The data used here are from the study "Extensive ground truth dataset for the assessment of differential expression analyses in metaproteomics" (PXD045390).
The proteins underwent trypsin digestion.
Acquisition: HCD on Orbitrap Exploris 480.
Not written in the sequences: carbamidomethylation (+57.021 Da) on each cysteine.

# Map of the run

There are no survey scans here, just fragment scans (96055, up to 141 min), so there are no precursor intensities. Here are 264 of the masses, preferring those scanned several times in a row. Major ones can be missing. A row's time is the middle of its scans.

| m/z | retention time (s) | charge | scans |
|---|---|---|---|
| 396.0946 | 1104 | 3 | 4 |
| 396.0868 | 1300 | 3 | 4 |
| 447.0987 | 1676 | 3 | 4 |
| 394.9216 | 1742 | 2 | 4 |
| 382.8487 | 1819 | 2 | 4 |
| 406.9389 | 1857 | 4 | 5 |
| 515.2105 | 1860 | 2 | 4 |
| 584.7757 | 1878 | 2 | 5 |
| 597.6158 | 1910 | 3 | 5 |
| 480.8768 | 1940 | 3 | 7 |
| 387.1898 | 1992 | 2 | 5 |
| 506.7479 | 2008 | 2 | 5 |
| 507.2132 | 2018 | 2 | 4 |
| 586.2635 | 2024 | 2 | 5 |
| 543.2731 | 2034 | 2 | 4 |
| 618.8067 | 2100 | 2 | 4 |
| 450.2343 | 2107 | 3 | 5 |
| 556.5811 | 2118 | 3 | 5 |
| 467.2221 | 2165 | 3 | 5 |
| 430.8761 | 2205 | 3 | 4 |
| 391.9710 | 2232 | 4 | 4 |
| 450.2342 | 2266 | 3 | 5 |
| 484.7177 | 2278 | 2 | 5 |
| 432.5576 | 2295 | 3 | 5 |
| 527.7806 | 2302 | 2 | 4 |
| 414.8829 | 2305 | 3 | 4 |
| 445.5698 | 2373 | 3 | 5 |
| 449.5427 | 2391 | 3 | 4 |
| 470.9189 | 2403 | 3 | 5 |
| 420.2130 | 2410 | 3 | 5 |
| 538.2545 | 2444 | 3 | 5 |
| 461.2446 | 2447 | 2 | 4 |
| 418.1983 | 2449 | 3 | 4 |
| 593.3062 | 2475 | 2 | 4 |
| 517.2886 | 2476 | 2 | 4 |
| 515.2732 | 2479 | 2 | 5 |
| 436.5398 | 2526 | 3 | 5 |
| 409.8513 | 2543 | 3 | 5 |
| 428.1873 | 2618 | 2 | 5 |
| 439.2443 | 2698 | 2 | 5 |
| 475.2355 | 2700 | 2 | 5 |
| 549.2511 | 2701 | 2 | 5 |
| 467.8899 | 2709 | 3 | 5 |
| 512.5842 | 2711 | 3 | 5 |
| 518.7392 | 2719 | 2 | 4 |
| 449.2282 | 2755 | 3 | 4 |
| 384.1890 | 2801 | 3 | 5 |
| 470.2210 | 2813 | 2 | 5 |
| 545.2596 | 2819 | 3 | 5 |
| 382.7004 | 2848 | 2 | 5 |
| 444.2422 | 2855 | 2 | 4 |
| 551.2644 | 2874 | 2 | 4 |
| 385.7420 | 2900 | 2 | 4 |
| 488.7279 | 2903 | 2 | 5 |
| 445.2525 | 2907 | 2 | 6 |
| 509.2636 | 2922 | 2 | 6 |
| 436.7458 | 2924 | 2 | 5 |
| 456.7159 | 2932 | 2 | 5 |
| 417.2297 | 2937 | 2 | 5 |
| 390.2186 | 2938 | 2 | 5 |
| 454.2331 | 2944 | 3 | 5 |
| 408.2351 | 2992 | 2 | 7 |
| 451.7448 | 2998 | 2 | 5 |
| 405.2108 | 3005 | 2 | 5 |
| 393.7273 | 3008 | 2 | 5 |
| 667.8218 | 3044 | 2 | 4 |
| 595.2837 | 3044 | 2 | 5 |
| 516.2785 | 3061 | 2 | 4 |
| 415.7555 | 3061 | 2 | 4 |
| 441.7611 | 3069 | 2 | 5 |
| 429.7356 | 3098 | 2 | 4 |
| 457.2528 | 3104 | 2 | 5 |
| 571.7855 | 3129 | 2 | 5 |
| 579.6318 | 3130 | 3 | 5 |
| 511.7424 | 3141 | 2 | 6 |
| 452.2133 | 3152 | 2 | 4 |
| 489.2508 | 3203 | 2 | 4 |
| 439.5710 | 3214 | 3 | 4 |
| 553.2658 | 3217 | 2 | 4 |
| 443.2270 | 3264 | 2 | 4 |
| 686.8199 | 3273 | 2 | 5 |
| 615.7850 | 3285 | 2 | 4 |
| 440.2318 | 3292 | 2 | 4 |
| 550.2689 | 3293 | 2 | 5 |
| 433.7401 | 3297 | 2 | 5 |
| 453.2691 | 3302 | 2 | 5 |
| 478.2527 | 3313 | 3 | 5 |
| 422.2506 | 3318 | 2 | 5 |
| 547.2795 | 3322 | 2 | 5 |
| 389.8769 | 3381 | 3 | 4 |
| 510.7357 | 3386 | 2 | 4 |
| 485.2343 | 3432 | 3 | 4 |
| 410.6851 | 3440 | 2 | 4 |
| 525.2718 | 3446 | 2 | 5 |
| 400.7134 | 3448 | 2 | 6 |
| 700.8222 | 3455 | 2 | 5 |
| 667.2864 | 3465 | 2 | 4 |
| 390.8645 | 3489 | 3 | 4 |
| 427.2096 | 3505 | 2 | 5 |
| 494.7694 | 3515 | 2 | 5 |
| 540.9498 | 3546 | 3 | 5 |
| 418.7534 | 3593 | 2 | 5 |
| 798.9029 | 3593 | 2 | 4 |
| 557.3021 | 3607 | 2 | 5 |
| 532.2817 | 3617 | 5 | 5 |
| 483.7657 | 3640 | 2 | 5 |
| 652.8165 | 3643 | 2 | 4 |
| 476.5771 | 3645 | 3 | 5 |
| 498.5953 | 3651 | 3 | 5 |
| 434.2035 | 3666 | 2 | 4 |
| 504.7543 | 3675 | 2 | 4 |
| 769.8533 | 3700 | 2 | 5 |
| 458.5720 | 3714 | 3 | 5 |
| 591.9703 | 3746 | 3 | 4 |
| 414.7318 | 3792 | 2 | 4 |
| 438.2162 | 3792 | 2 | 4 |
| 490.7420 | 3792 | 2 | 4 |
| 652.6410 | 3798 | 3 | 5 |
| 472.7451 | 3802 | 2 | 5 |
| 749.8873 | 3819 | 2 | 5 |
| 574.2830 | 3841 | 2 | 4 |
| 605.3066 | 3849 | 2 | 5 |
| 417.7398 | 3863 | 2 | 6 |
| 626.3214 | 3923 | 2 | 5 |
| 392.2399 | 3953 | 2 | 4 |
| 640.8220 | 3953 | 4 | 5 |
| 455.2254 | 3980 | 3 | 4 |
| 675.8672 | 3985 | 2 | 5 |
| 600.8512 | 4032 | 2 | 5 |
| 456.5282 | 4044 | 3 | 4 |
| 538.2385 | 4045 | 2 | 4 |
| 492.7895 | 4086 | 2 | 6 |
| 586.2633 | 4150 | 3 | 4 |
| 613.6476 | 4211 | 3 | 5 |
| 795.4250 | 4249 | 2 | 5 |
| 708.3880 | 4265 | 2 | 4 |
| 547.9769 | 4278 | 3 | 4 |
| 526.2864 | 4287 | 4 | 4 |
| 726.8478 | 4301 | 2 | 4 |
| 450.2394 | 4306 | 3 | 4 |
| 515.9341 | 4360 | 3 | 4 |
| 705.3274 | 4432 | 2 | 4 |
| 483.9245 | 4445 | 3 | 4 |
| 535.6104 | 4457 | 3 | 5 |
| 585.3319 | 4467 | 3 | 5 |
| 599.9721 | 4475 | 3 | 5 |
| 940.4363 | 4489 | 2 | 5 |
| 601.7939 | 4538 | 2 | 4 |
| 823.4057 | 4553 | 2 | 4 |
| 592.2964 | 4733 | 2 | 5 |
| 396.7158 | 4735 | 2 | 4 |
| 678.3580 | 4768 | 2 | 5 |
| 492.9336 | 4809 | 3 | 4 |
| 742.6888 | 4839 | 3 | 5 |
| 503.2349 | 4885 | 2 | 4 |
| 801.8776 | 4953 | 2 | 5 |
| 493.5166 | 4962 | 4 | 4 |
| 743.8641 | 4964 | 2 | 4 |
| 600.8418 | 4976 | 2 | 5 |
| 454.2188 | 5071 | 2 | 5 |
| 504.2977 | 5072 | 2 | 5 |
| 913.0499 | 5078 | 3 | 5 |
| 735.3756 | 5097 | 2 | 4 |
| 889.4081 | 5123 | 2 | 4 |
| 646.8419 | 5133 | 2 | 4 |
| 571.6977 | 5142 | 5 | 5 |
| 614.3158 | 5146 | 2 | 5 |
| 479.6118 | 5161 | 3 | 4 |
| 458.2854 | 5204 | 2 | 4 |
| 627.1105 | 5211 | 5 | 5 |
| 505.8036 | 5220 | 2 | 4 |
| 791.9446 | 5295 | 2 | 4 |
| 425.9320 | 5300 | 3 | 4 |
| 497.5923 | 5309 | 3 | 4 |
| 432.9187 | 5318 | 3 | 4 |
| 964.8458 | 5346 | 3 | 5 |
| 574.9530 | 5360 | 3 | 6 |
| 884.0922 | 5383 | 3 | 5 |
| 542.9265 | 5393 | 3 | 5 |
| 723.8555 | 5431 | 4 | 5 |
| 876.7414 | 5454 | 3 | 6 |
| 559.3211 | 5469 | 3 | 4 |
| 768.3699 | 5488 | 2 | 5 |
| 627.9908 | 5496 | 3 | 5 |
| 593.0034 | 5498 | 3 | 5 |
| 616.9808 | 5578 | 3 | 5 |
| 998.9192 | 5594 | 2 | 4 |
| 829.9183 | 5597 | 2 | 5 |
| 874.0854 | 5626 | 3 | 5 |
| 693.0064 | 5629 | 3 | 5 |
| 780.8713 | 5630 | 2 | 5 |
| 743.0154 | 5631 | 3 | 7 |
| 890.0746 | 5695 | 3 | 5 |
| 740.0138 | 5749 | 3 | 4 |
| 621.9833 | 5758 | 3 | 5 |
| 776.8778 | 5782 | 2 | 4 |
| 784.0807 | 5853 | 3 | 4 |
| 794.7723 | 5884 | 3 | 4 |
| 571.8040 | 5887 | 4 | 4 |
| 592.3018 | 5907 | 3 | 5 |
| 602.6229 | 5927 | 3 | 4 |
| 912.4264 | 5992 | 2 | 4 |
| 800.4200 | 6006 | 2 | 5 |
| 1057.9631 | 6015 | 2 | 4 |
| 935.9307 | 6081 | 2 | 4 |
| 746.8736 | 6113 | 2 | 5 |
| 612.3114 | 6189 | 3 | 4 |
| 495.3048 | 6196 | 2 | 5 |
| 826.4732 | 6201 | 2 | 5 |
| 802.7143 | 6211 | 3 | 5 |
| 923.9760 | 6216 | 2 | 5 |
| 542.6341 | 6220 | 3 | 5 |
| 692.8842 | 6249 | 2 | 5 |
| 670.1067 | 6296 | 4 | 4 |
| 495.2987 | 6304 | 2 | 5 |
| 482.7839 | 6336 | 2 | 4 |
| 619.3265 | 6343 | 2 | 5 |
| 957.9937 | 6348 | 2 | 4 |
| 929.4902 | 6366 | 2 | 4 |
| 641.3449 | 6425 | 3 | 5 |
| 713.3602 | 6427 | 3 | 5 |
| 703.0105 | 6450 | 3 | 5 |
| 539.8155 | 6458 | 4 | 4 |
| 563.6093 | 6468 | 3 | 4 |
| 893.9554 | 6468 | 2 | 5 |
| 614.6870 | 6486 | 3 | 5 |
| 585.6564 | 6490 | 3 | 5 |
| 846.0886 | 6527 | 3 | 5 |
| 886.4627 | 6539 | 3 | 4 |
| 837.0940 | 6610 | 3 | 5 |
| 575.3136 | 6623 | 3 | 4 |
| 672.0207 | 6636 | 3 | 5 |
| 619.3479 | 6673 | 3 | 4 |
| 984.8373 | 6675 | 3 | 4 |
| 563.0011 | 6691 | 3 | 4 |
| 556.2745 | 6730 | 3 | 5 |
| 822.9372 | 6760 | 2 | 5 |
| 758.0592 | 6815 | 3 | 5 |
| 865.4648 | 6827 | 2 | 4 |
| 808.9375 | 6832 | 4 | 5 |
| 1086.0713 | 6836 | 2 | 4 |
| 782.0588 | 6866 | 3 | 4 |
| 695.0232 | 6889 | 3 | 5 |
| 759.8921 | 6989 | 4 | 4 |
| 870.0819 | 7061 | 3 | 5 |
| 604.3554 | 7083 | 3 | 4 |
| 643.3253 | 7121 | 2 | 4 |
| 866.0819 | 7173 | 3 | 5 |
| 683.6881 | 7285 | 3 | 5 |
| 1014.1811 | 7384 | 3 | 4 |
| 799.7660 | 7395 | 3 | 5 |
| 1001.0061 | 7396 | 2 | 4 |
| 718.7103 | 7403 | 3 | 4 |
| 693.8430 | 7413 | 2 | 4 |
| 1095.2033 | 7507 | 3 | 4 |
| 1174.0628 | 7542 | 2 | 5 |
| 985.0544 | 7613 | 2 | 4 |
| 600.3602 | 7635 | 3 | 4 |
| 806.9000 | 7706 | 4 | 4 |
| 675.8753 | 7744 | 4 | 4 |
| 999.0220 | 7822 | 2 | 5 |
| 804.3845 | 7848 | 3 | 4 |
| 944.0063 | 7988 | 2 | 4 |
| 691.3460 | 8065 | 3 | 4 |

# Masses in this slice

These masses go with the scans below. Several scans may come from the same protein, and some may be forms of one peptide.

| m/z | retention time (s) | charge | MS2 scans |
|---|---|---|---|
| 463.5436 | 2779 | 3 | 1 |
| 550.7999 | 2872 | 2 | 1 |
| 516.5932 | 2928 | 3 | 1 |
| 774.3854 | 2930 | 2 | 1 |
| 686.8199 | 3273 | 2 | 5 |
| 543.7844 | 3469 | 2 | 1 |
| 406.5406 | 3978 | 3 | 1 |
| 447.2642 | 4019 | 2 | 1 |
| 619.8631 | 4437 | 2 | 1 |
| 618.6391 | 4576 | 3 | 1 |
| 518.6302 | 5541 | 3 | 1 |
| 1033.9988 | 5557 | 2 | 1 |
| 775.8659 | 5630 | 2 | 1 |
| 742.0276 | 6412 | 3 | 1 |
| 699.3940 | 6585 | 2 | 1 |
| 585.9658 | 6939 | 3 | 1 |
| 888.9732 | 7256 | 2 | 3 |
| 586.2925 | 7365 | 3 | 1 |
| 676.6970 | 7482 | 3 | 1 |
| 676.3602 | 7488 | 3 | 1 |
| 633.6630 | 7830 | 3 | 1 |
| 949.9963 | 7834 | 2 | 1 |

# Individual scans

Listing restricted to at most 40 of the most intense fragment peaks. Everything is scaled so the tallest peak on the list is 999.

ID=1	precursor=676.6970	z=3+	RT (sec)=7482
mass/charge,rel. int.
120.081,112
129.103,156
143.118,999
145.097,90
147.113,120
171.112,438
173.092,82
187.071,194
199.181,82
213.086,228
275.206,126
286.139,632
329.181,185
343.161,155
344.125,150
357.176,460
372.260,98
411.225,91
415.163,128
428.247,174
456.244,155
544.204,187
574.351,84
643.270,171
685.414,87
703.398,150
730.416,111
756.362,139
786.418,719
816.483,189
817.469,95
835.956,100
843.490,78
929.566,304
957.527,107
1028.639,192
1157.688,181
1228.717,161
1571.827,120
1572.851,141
Top hit: GLDAVPDMAEVLIEAVEKK as its M+1 isotope
Certainty: 99%
Protein: Imidazole glycerol phosphate synthase subunit HisH (hisH, Q1MNB8, Rhizobium johnstonii)
Ions assigned: 129.103 [y1-H2O] | 143.118 [a2] | 147.113 [y1] | 171.112 [b2] | 187.071 [int. DA] | 213.086 [int. PD] | 275.206 [y2] | 286.139 [b3] | 329.181 [a4] | 344.125 [int. PDM] | 357.176 [b4] | 415.163 [int. PDMA] | 428.247 [a5] | 456.244 [b5] | 544.204 [int. PDMAE] | 574.351 [y5] | 643.270 [int. PDMAEV] | 703.398 [y6] | 786.418 [y14++] | 816.483 [y7] | 835.956 [y15++] | 929.566 [y8] | 1028.639 [y9] | 1157.688 [y10] | 1228.717 [y11] | 1571.827 [y14]

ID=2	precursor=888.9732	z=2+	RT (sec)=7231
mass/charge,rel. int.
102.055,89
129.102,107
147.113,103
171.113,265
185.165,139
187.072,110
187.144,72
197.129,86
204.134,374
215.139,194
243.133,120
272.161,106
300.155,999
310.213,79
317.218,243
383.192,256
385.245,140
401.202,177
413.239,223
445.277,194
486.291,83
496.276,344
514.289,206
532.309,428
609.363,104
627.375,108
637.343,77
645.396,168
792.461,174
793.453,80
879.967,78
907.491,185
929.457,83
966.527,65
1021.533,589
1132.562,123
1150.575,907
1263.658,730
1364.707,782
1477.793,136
Top hit: IGELTLENDFLSGALGK
Certainty: 99%
Protein: Transposase (pRL70179, Q1M9L6, Rhizobium johnstonii)
Ions assigned: 102.055 [imm(E)] | 129.102 [y1-H2O] | 147.113 [y1] | 171.113 [b2] | 187.072 [int. GE] | 187.144 [int. LT-CO] | 197.129 [int. LT-H2O] | 204.134 [y2] | 215.139 [int. LT] | 243.133 [int. EL] | 272.161 [a3] | 300.155 [b3] | 317.218 [y3] | 385.245 [a4] | 401.202 [int. GELT] | 413.239 [b4] | 445.277 [y5] | 486.291 [a5] | 496.276 [b5-H2O] | 514.289 [b5] | 532.309 [y6] | 609.363 [b6-H2O] | 627.375 [b6] | 645.396 [y7] | 792.461 [y8] | 879.967 [parent-H2O++] | 907.491 [y9] | 1021.533 [y10] | 1132.562 [b10] | 1150.575 [y11] | 1263.658 [y12] | 1364.707 [y13] | 1477.793 [y14]

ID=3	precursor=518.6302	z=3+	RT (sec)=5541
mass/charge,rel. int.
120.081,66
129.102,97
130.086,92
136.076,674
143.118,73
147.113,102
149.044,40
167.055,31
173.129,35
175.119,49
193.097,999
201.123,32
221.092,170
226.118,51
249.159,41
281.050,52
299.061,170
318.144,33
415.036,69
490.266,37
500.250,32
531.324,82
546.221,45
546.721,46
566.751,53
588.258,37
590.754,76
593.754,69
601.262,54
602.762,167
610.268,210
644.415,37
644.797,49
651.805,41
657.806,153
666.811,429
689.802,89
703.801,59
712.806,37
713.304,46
Top hit: IPQIGWNTLDLKR
Certainty: 90%
Protein: Imidazole glycerol phosphate synthase subunit HisH (hisH, Q1MNB8, Rhizobium johnstonii)
Ions assigned: 175.119 [y1] | 531.324 [y4] | 644.415 [y5]

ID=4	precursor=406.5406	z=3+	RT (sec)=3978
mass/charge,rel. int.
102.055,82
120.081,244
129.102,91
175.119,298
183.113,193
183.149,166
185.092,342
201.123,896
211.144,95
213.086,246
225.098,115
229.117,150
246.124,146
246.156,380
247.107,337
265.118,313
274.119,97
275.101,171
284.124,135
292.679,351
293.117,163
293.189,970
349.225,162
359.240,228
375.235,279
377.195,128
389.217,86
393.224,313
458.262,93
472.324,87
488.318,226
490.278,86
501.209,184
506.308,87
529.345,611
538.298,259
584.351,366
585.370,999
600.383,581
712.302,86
Top hit: SHFEPNLFAR
Certainty: 99%
Protein: HTH-type transcriptional regulator (pRL120022, Q1M581, Rhizobium johnstonii)
Ions assigned: 102.055 [imm(E)] | 120.081 [imm(F)] | 175.119 [y1] | 225.098 [b2] | 246.156 [y2] | 393.224 [y3] | 501.209 [b4] | 506.308 [y4] | 712.302 [b6]
Probable second peptide in the scan: DPAGLLAR, charge 2, m/z 406.74; its peaks: 213.086 [b2] | 284.124 [b3] | 359.240 [y3] | 472.324 [y4] | 529.345 [y5] | 600.383 [y6]

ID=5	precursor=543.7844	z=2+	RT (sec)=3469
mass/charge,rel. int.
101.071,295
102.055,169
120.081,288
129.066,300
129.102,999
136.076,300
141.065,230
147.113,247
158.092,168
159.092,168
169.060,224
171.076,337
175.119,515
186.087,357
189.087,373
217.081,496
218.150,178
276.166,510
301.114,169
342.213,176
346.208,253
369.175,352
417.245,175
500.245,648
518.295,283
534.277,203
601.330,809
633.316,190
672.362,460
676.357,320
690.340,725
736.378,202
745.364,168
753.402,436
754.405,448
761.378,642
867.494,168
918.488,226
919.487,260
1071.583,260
Top hit: unknown
Several fragments fit a peptide of similar m/z: ANGWKPVIAGDTAGAAK, charge 3, m/z 542.96; its peaks: 147.113 [y1] | 186.087 [b2] | 218.150 [y2] | 346.208 [y4] | 417.245 [y5] | 518.295 [y6] | 633.316 [y7] | 690.340 [y8] | 753.402 [b7] | 761.378 [y9]

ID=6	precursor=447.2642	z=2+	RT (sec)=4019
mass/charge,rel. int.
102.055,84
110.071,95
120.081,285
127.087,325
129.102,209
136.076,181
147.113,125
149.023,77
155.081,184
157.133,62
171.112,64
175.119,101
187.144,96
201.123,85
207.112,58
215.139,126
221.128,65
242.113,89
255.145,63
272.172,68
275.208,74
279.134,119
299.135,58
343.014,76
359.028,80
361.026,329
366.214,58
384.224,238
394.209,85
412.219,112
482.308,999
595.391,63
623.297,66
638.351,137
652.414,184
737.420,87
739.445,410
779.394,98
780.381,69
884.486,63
Top hit: GPSGLPLPR
Certainty: 99%
Protein: SH3b domain-containing protein (RL0144, Q1MN19, Rhizobium johnstonii)
Ions assigned: 127.087 [a2] | 155.081 [b2] | 171.112 [int. GL] | 175.119 [y1] | 242.113 [b3] | 255.145 [y2-NH3] | 272.172 [y2] | 299.135 [b4] | 384.224 [a5] | 394.209 [b5-H2O] | 412.219 [b5] | 482.308 [y4] | 595.391 [y5] | 652.414 [y6] | 739.445 [y7]

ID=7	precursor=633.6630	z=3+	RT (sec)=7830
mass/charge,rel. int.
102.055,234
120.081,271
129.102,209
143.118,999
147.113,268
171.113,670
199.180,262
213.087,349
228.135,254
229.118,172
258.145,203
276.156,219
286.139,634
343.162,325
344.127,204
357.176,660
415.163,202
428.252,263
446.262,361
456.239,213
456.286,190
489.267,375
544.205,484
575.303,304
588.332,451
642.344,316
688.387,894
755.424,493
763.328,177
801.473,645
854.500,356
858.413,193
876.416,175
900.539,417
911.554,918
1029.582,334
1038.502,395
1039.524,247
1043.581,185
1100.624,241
Top hit: GLDAVPDMAEVLIEAVEK
Certainty: 99%
Protein: Imidazole glycerol phosphate synthase subunit HisH (hisH, Q1MNB8, Rhizobium johnstonii)
Ions assigned: 102.055 [imm(E)] | 129.102 [y1-H2O] | 143.118 [a2] | 147.113 [y1] | 171.113 [b2] | 213.087 [int. PD] | 229.118 [int. LD] | 258.145 [a3] | 276.156 [y2] | 286.139 [b3] | 344.127 [int. PDM] | 357.176 [b4] | 415.163 [int. PDMA] | 428.252 [y4-H2O] | 446.262 [y4] | 456.239 [b5] | 544.205 [int. PDMAE] | 575.303 [y5] | 688.387 [y6] | 801.473 [y7] | 900.539 [y8] | 1029.582 [y9] | 1100.624 [y10]
Probable second peptide in the scan: IKADDVIVIDNLVAAEAK, charge 3, m/z 633.03; its peaks: 489.267 [y5] | 588.332 [y6] | 642.344 [b6] | 755.424 [b7] | 854.500 [b8]

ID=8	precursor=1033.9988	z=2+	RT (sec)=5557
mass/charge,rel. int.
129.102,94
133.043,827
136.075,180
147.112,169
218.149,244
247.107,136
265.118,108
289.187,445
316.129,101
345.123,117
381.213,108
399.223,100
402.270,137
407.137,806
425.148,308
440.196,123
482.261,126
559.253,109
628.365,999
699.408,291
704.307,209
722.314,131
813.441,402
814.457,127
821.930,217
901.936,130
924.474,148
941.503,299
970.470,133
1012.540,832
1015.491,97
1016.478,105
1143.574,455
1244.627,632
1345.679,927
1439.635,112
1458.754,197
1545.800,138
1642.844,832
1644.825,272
Top hit: YTCPSLTTMAQNAPEIAAK
Certainty: 99%
Protein: HTH-type transcriptional regulator (pRL120022, Q1M581, Rhizobium johnstonii)
Ions assigned: 129.102 [y1-H2O] | 133.043 [imm(C(cam))] | 136.075 [imm(Y)] | 147.112 [y1] | 218.149 [y2] | 247.107 [b2-H2O] | 265.118 [b2] | 289.187 [y3] | 345.123 [int. CPS] | 399.223 [int. PSLT] | 402.270 [y4] | 407.137 [b3-H2O] | 425.148 [b3] | 482.261 [int. PEIAA] | 628.365 [y6] | 699.408 [y7] | 704.307 [b6-H2O] | 722.314 [b6] | 813.441 [y8] | 821.930 [y16++] | 901.936 [y17++] | 924.474 [y9-NH3] | 941.503 [y9] | 1012.540 [y10] | 1143.574 [y11] | 1244.627 [y12] | 1345.679 [y13] | 1439.635 [b13] | 1458.754 [y14] | 1545.800 [y15] | 1642.844 [y16]

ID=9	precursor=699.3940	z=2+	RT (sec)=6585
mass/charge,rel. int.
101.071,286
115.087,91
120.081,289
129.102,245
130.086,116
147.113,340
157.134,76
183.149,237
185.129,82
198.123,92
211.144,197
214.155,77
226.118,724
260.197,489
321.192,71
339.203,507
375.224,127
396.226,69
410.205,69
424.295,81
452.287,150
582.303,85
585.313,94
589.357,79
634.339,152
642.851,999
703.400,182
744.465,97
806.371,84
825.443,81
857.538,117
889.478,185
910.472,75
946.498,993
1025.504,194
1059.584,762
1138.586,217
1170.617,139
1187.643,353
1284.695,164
Top hit: IPQIGWNTLDLK
Certainty: 99%
Protein: Imidazole glycerol phosphate synthase subunit HisH (hisH, Q1MNB8, Rhizobium johnstonii)
Ions assigned: 101.071 [imm(Q)] | 129.102 [y1-H2O] | 130.086 [y1-NH3] | 147.113 [y1] | 183.149 [a2] | 198.123 [int. PQ-CO] | 211.144 [b2] | 226.118 [int. PQ] | 260.197 [y2] | 321.192 [b3-H2O] | 339.203 [b3] | 375.224 [y3] | 396.226 [int. PQIG] | 424.295 [a4] | 452.287 [b4] | 582.303 [int. PQIGW] | 585.313 [y10-H2O++] | 589.357 [y5] | 634.339 [y11-NH3++] | 642.851 [y11++] | 703.400 [y6] | 889.478 [y7] | 910.472 [b8] | 946.498 [y8] | 1059.584 [y9] | 1138.586 [b10] | 1170.617 [y10-NH3] | 1187.643 [y10] | 1284.695 [y11]

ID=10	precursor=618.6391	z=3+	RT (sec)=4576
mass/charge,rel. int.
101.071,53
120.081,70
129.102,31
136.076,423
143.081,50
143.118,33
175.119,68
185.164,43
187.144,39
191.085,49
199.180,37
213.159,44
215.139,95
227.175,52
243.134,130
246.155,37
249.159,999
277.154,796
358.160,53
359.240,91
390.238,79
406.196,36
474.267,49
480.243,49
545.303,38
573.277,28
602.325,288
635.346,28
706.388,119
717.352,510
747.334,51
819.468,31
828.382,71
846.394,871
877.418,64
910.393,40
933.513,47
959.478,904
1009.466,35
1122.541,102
Top hit: SMDDFATAAGVSRPTLSK
Certainty: 25%
Could also be: YLQDGAGSEYPRSALAR 10%
Protein: HTH-type transcriptional regulator (pRL120022, Q1M581, Rhizobium johnstonii), if the peptide is right
Ions assigned for the first candidate: 120.081 [imm(F)] | 129.102 [y1-H2O] | 191.085 [a2]
Probable second peptide in the scan: LYIEDGADIAR, charge 2, m/z 618.32; its peaks: 175.119 [y1] | 246.155 [y2] | 277.154 [b2] | 359.240 [y3] | 390.238 [b3] | 474.267 [y4] | 545.303 [y5] | 602.325 [y6] | 717.352 [y7] | 846.394 [y8] | 959.478 [y9] | 1122.541 [y10]

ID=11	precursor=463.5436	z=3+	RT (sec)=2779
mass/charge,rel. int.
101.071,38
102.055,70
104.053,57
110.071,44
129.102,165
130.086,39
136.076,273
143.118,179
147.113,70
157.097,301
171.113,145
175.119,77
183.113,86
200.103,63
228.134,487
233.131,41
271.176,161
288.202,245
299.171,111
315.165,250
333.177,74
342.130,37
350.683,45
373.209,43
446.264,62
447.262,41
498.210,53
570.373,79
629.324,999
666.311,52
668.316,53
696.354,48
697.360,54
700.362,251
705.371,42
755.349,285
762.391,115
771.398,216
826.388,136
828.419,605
Top hit: DNM[Oxidation]VGAQFHPEK
Certainty: 50%
Could also be: GLGSYEDVEYEK 15%
Protein: Imidazole glycerol phosphate synthase subunit HisH (hisH, Q1MNB8, Rhizobium johnstonii), if the peptide is right
Ions assigned for the first candidate: 101.071 [imm(Q)] | 102.055 [imm(E)] | 104.053 [imm(M)] | 110.071 [imm(H)] | 129.102 [y1-H2O] | 130.086 [y1-NH3] | 147.113 [y1] | 373.209 [y3]
Probable second peptide in the scan: VGAAPEDIR, charge 2, m/z 464.25; its peaks: 157.097 [b2] | 175.119 [y1] | 228.134 [b3] | 288.202 [y2] | 299.171 [b4] | 629.324 [y5] | 700.362 [y6] | 771.398 [y7] | 828.419 [y8]

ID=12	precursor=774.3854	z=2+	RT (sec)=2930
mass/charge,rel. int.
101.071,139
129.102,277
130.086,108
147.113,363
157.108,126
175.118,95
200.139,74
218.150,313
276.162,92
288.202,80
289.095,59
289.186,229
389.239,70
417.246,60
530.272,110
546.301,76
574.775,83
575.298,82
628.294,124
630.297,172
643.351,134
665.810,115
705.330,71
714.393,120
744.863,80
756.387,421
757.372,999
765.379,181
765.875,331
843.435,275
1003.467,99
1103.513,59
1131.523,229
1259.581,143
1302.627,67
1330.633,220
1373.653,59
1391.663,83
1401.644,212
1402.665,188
Top hit: RPFEIAECQQAAK
Certainty: 99%
Protein: Uncharacterized protein (ELI03_14860, A0A4Q8Y9V2, Rhizobium leguminosarum)
Ions assigned: 101.071 [imm(Q)] | 129.102 [y1-H2O] | 130.086 [y1-NH3] | 147.113 [y1] | 200.139 [y2-H2O] | 218.150 [y2] | 289.095 [int. CQ] | 289.186 [y3] | 417.246 [y4] | 530.272 [b4] | 630.297 [b10++] | 643.351 [b5] | 665.810 [b11++] | 705.330 [y6] | 714.393 [b6] | 765.379 [parent-H2O++] | 765.875 [parent-NH3++] | 843.435 [b7] | 1003.467 [b8] | 1131.523 [b9] | 1259.581 [b10] | 1302.627 [a11] | 1330.633 [b11] | 1373.653 [y12-H2O] | 1391.663 [y12] | 1401.644 [b12]

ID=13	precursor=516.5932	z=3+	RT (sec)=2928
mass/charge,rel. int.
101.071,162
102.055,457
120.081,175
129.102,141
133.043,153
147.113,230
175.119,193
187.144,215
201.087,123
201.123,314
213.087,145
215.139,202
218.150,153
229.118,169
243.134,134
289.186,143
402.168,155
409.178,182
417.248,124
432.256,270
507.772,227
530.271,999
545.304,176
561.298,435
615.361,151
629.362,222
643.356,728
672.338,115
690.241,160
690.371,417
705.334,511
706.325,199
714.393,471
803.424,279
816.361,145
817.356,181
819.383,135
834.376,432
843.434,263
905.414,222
Same neutral mass as scan 12, in a different charge state and at about the same time. The peaks in common include scan 12's b5, b6, b7, y1, y2, y3, y4 and y6.
Top hit: RPFEIAECQQAAK
Certainty: 99%
Protein: Uncharacterized protein (ELI03_14860, A0A4Q8Y9V2, Rhizobium leguminosarum)
Ions assigned: 101.071 [imm(Q)] | 102.055 [imm(E)] | 120.081 [imm(F)] | 129.102 [y1-H2O] | 133.043 [imm(C(cam))] | 147.113 [y1] | 201.087 [int. AE] | 201.123 [y2-NH3] | 215.139 [int. EI-CO] | 218.150 [y2] | 243.134 [int. EI] | 289.186 [y3] | 409.178 [y7-NH3++] | 417.248 [y4] | 530.271 [b4] | 545.304 [y5] | 615.361 [a5] | 643.356 [b5] | 705.334 [y6] | 714.393 [b6] | 816.361 [y7-H2O] | 817.356 [y7-NH3] | 834.376 [y7] | 843.434 [b7] | 905.414 [y8]

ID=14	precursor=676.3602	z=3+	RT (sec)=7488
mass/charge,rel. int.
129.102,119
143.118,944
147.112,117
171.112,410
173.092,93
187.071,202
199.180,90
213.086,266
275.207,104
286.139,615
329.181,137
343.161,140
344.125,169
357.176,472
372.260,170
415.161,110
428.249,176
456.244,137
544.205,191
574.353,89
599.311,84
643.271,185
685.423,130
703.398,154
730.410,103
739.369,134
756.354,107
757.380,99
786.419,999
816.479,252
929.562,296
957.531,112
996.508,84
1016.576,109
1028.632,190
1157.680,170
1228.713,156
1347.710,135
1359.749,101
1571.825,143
Compared with scan 7, this peptide measures about 128.09 Da heavier. The peaks in common include scan 7's b2, b3, b4, b5 and y1. Moved by the same mass: scan 7's y4 to 574.353 (y5 here), y5 to 703.398 (y6 here), y6 to 816.479 (y7 here), y7 to 929.562 (y8 here), y8 to 1028.632 (y9 here).
Top hit: GLDAVPDMAEVLIEAVEKK
Certainty: 99%
Protein: Imidazole glycerol phosphate synthase subunit HisH (hisH, Q1MNB8, Rhizobium johnstonii)
Ions assigned: 129.102 [y1-H2O] | 143.118 [a2] | 147.112 [y1] | 171.112 [b2] | 187.071 [int. DA] | 213.086 [int. PD] | 275.207 [y2] | 286.139 [b3] | 329.181 [a4] | 344.125 [int. PDM] | 357.176 [b4] | 415.161 [int. PDMA] | 428.249 [a5] | 456.244 [b5] | 544.205 [int. PDMAE] | 574.353 [y5] | 643.271 [int. PDMAEV] | 703.398 [y6] | 786.419 [y14++] | 816.479 [y7] | 929.562 [y8] | 1028.632 [y9] | 1157.680 [y10] | 1228.713 [y11] | 1359.749 [y12] | 1571.825 [y14]
Probable second peptide in the scan: TALQNAASVASLLITTEAM[Oxidation]IAELPKK, charge 4, m/z 675.87; its peaks: 173.092 [b2] | 372.260 [y3] | 599.311 [b6] | 685.423 [y6] | 757.380 [b8] | 1016.576 [y9] | 1347.710 [y12]

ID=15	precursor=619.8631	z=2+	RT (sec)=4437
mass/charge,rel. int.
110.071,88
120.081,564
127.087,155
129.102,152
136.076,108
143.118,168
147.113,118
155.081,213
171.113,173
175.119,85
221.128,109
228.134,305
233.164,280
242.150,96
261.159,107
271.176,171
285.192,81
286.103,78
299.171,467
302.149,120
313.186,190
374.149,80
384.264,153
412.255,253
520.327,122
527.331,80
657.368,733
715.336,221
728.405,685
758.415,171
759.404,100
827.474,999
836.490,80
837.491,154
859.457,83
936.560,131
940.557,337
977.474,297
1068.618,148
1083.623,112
Top hit: VAGAIVAPLGAGSR
Certainty: 99%
Protein: HTH-type transcriptional regulator (pRL120022, Q1M581, Rhizobium johnstonii)
Ions assigned: 143.118 [a2] | 171.113 [b2] | 175.119 [y1] | 228.134 [b3] | 242.150 [int. GAI] | 271.176 [a4] | 299.171 [b4] | 302.149 [y3-NH3] | 313.186 [int. AGAI] | 412.255 [b5] | 657.368 [y7] | 728.405 [y8] | 827.474 [y9] | 940.557 [y10] | 1068.618 [y12]
Probable second peptide in the scan: CNVVELQGTTGSSPAIAR, charge 3, m/z 620.64; its peaks: 374.149 [b3] | 527.331 [y5] | 758.415 [y8] | 859.457 [y9]

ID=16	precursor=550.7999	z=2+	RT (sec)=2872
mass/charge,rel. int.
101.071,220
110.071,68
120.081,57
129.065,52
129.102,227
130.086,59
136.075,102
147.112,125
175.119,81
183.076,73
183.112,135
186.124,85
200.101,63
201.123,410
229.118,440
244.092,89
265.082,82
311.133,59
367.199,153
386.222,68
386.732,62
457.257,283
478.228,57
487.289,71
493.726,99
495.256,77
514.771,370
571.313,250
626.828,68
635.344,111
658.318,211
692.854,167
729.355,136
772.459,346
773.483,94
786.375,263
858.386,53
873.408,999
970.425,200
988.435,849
Top hit: EAQPSASIVAK
Certainty: 60%
Protein: SH3b domain-containing protein (RL0144, Q1MN19, Rhizobium johnstonii), if the peptide is right
Ions assigned: 101.071 [imm(Q)] | 129.102 [y1-H2O] | 130.086 [y1-NH3] | 147.112 [y1] | 183.076 [b2-H2O] | 201.123 [y2-NH3] | 311.133 [b3-H2O] | 386.732 [y8++] | 772.459 [y8]
Probable second peptide in the scan: IDSGAYQGYK, charge 2, m/z 551.26; its peaks: 229.118 [b2] | 367.199 [y3] | 495.256 [y4] | 658.318 [y5] | 729.355 [y6] | 786.375 [y7] | 873.408 [y8] | 988.435 [y9]

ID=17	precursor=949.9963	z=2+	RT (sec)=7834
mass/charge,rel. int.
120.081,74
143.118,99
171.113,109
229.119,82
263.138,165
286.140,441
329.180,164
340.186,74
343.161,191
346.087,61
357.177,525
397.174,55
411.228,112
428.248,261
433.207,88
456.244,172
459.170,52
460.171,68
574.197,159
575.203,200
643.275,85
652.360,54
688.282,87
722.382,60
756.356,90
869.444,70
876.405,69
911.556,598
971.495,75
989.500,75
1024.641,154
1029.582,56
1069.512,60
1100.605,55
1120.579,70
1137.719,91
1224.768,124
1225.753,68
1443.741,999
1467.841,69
The same neutral mass as scan 7, in a different charge state and at about the same time. The peaks in common include that scan's b2, b3, b4, b5 and y9.
Top hit: GLDAVPDMAEVLIEAVEK
Certainty: 90%
Protein: Imidazole glycerol phosphate synthase subunit HisH (hisH, Q1MNB8, Rhizobium johnstonii)
Ions assigned: 143.118 [a2] | 171.113 [b2] | 229.119 [int. LD] | 286.140 [b3] | 329.180 [a4] | 357.177 [b4] | 428.248 [y4-H2O] | 456.244 [b5] | 643.275 [int. PDMAEV] | 1029.582 [y9] | 1443.741 [y13]
Probable second peptide in the scan: FGLDGGESLIPALEQILK, charge 2, m/z 950.53; its peaks: 433.207 [b4] | 876.405 [b9] | 911.556 [y8] | 989.500 [b10] | 1024.641 [y9] | 1137.719 [y10] | 1467.841 [y14]

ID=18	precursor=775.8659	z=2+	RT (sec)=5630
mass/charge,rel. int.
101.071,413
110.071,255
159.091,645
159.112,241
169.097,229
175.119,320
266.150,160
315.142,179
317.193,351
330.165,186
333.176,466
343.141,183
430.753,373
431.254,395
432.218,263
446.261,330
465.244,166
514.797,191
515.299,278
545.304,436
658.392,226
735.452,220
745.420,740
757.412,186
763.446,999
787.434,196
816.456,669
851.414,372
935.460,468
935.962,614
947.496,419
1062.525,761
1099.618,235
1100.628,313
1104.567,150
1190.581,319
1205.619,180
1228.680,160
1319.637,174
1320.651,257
Top hit: SSWQDMAGSEALIR
Certainty: 90%
Protein: Uncharacterized protein (ELI03_14860, A0A4Q8Y9V2, Rhizobium leguminosarum)
Ions assigned: 101.071 [imm(Q)] | 159.091 [imm(W)] | 175.119 [y1] | 343.141 [b3-H2O] | 465.244 [y9-H2O++] | 745.420 [y7] | 816.456 [y8] | 947.496 [y9] | 1062.525 [y10] | 1190.581 [y11]

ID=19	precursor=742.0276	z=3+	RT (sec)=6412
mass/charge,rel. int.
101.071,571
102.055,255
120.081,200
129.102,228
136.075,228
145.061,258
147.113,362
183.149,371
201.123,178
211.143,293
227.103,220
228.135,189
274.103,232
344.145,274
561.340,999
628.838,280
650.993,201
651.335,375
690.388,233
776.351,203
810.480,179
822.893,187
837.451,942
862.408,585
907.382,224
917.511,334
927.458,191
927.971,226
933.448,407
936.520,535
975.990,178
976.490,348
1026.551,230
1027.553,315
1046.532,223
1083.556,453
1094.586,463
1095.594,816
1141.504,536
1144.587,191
Top hit: SGEPPIFLEIPHMTENAGER
Certainty: 90%
Protein: HTH-type transcriptional regulator (pRL120022, Q1M581, Rhizobium johnstonii)
Ions assigned: 102.055 [imm(E)] | 120.081 [imm(F)] | 145.061 [b2] | 274.103 [b3] | 650.993 [y17+++] | 776.351 [y7] | 907.382 [y8] | 927.458 [y16++] | 975.990 [y17++] | 976.490 [y17++ isotope] | 1083.556 [b10] | 1141.504 [y10]

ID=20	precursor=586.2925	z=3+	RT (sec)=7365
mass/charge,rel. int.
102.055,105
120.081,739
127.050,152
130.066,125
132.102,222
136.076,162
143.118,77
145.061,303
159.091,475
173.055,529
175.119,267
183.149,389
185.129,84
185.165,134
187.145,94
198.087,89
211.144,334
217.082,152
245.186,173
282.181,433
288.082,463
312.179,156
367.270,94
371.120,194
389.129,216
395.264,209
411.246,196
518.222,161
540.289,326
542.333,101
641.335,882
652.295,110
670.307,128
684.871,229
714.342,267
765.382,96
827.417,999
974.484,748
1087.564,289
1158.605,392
Top hit: N[Deamidated]GDTPLALFWTEVHR
Certainty: 98%
Protein: Uncharacterized protein (ELI03_14860, A0A4Q8Y9V2, Rhizobium leguminosarum)
Ions assigned: 102.055 [imm(E)] | 120.081 [imm(F)] | 145.061 [a2] | 159.091 [imm(W)] | 173.055 [b2] | 175.119 [y1] | 183.149 [int. PL-CO] | 185.129 [int. LA] | 211.144 [int. PL] | 217.082 [int. DT] | 282.181 [int. PLA] | 288.082 [b3] | 312.179 [y2] | 371.120 [b4-H2O] | 389.129 [b4] | 395.264 [int. PLAL] | 411.246 [y3] | 540.289 [y4] | 542.333 [int. PLALF] | 641.335 [y5] | 652.295 [b7-H2O] | 670.307 [b7] | 684.871 [y11++] | 765.382 [b8-H2O] | 827.417 [y6] | 974.484 [y7] | 1087.564 [y8] | 1158.605 [y9]

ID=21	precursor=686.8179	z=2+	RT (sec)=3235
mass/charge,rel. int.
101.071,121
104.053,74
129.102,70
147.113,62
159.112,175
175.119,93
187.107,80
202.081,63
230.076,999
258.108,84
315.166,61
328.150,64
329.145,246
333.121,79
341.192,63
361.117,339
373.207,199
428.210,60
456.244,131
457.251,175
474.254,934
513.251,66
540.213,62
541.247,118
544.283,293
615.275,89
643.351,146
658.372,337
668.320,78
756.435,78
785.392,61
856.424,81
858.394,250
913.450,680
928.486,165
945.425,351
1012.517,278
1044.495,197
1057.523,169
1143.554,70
Top hit: DNMVGAQFHPEK
Certainty: 99%
Protein: Imidazole glycerol phosphate synthase subunit HisH (hisH, Q1MNB8, Rhizobium johnstonii)
Ions assigned: 101.071 [imm(Q)] | 104.053 [imm(M)] | 129.102 [y1-H2O] | 147.113 [y1] | 202.081 [a2] | 230.076 [b2] | 333.121 [a3] | 361.117 [b3] | 373.207 [y3] | 785.392 [y6] | 856.424 [y7] | 913.450 [y8] | 1012.517 [y9] | 1143.554 [y10]
Probable second peptide in the scan: SVQEGDLVSPGQR, charge 2, m/z 686.34; its peaks: 175.119 [y1] | 187.107 [b2] | 315.166 [b3] | 457.251 [y4] | 544.283 [y5] | 643.351 [y6] | 756.435 [y7] | 928.486 [y9] | 1057.523 [y10]

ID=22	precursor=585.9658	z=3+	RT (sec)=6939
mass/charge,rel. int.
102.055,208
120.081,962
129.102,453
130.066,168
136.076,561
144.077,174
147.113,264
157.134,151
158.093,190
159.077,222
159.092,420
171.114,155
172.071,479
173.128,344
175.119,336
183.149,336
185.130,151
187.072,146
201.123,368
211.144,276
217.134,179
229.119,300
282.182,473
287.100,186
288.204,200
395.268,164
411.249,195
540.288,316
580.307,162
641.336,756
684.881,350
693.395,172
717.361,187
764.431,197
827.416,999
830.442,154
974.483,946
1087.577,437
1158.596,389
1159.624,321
Against scan 20, this peptide measures about 0.98 Da lighter. The peaks in common include scan 20's y3, y4, y5, y6, y7, y8, y9 and y11++. Shifted by that mass: scan 20's b2 to 172.071, b3 to 287.100.
Top hit: NGDTPLALFWTEVHR
Certainty: 99%
Protein: Uncharacterized protein (ELI03_14860, A0A4Q8Y9V2, Rhizobium leguminosarum)
Ions assigned: 102.055 [imm(E)] | 120.081 [imm(F)] | 144.077 [a2] | 157.134 [int. LA-CO] | 158.093 [y1-NH3] | 159.092 [imm(W)] | 172.071 [b2] | 175.119 [y1] | 183.149 [int. PL-CO] | 185.130 [int. LA] | 201.123 [int. EV-CO] | 211.144 [int. PL] | 229.119 [int. EV] | 282.182 [int. PLA] | 287.100 [b3] | 395.268 [int. PLAL] | 411.249 [y3] | 540.288 [y4] | 641.336 [y5] | 684.881 [y11++] | 827.416 [y6] | 974.483 [y7] | 1087.577 [y8] | 1158.596 [y9]

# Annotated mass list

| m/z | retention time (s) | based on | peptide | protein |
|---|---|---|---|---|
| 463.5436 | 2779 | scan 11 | DNM[Oxidation]VGAQFHPEK (only a guess) | hisH, if the peptide is right |
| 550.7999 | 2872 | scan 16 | EAQPSASIVAK (uncertain) | SH3b domain-containing protein (Q1MN19), if the peptide is right |
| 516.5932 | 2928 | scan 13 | RPFEIAECQQAAK | Uncharacterized protein (A0A4Q8Y9V2) |
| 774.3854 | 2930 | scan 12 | RPFEIAECQQAAK | Uncharacterized protein (A0A4Q8Y9V2) |
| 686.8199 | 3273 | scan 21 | DNMVGAQFHPEK | hisH |
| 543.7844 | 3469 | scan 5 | no label | - |
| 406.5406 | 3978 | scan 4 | SHFEPNLFAR | HTH-type transcriptional regulator (Q1M581) |
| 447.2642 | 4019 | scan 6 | GPSGLPLPR | SH3b domain-containing protein (Q1MN19) |
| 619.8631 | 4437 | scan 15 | VAGAIVAPLGAGSR | HTH-type transcriptional regulator (Q1M581) |
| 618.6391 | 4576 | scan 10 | SMDDFATAAGVSRPTLSK (only a guess) | HTH-type transcriptional regulator (Q1M581), if the peptide is right |
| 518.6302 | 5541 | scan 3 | IPQIGWNTLDLKR | hisH |
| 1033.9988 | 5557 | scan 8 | YTCPSLTTMAQNAPEIAAK | HTH-type transcriptional regulator (Q1M581) |
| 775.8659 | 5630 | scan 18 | SSWQDMAGSEALIR | Uncharacterized protein (A0A4Q8Y9V2) |
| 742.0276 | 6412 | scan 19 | SGEPPIFLEIPHMTENAGER | HTH-type transcriptional regulator (Q1M581) |
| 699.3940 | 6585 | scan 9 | IPQIGWNTLDLK | hisH |
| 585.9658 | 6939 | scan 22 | NGDTPLALFWTEVHR | Uncharacterized protein (A0A4Q8Y9V2) |
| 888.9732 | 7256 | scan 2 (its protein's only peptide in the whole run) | IGELTLENDFLSGALGK | Transposase (Q1M9L6) (rests on one peptide) |
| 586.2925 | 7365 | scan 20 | N[Deamidated]GDTPLALFWTEVHR | Uncharacterized protein (A0A4Q8Y9V2) |
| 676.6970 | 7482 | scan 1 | GLDAVPDMAEVLIEAVEKK as its M+1 isotope | hisH |
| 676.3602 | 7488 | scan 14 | GLDAVPDMAEVLIEAVEKK | hisH |
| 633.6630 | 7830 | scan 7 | GLDAVPDMAEVLIEAVEK | hisH |
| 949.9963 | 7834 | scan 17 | GLDAVPDMAEVLIEAVEK | hisH |

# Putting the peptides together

- Scans 1, 3, 7, 9, 14, 17 and 21: 5 peptides of Imidazole glycerol phosphate synthase subunit HisH (hisH, Q1MNB8, Rhizobium johnstonii). These scans cover residues 62-80, 126-138 and 188-199 of its 216 residues. Scan 11 may belong here too.
- Scans 4, 8, 15 and 19: 4 peptides of HTH-type transcriptional regulator (pRL120022, Q1M581, Rhizobium johnstonii). These scans cover residues 48-57, 121-134, 179-198 and 291-309 of its 344 residues. Scan 10 may belong here too.
- Scans 12, 13, 18, 20 and 22: 3 peptides of Uncharacterized protein (ELI03_14860, A0A4Q8Y9V2, Rhizobium leguminosarum). These scans cover residues 5-17, 21-34 and 41-55 of its 64 residues.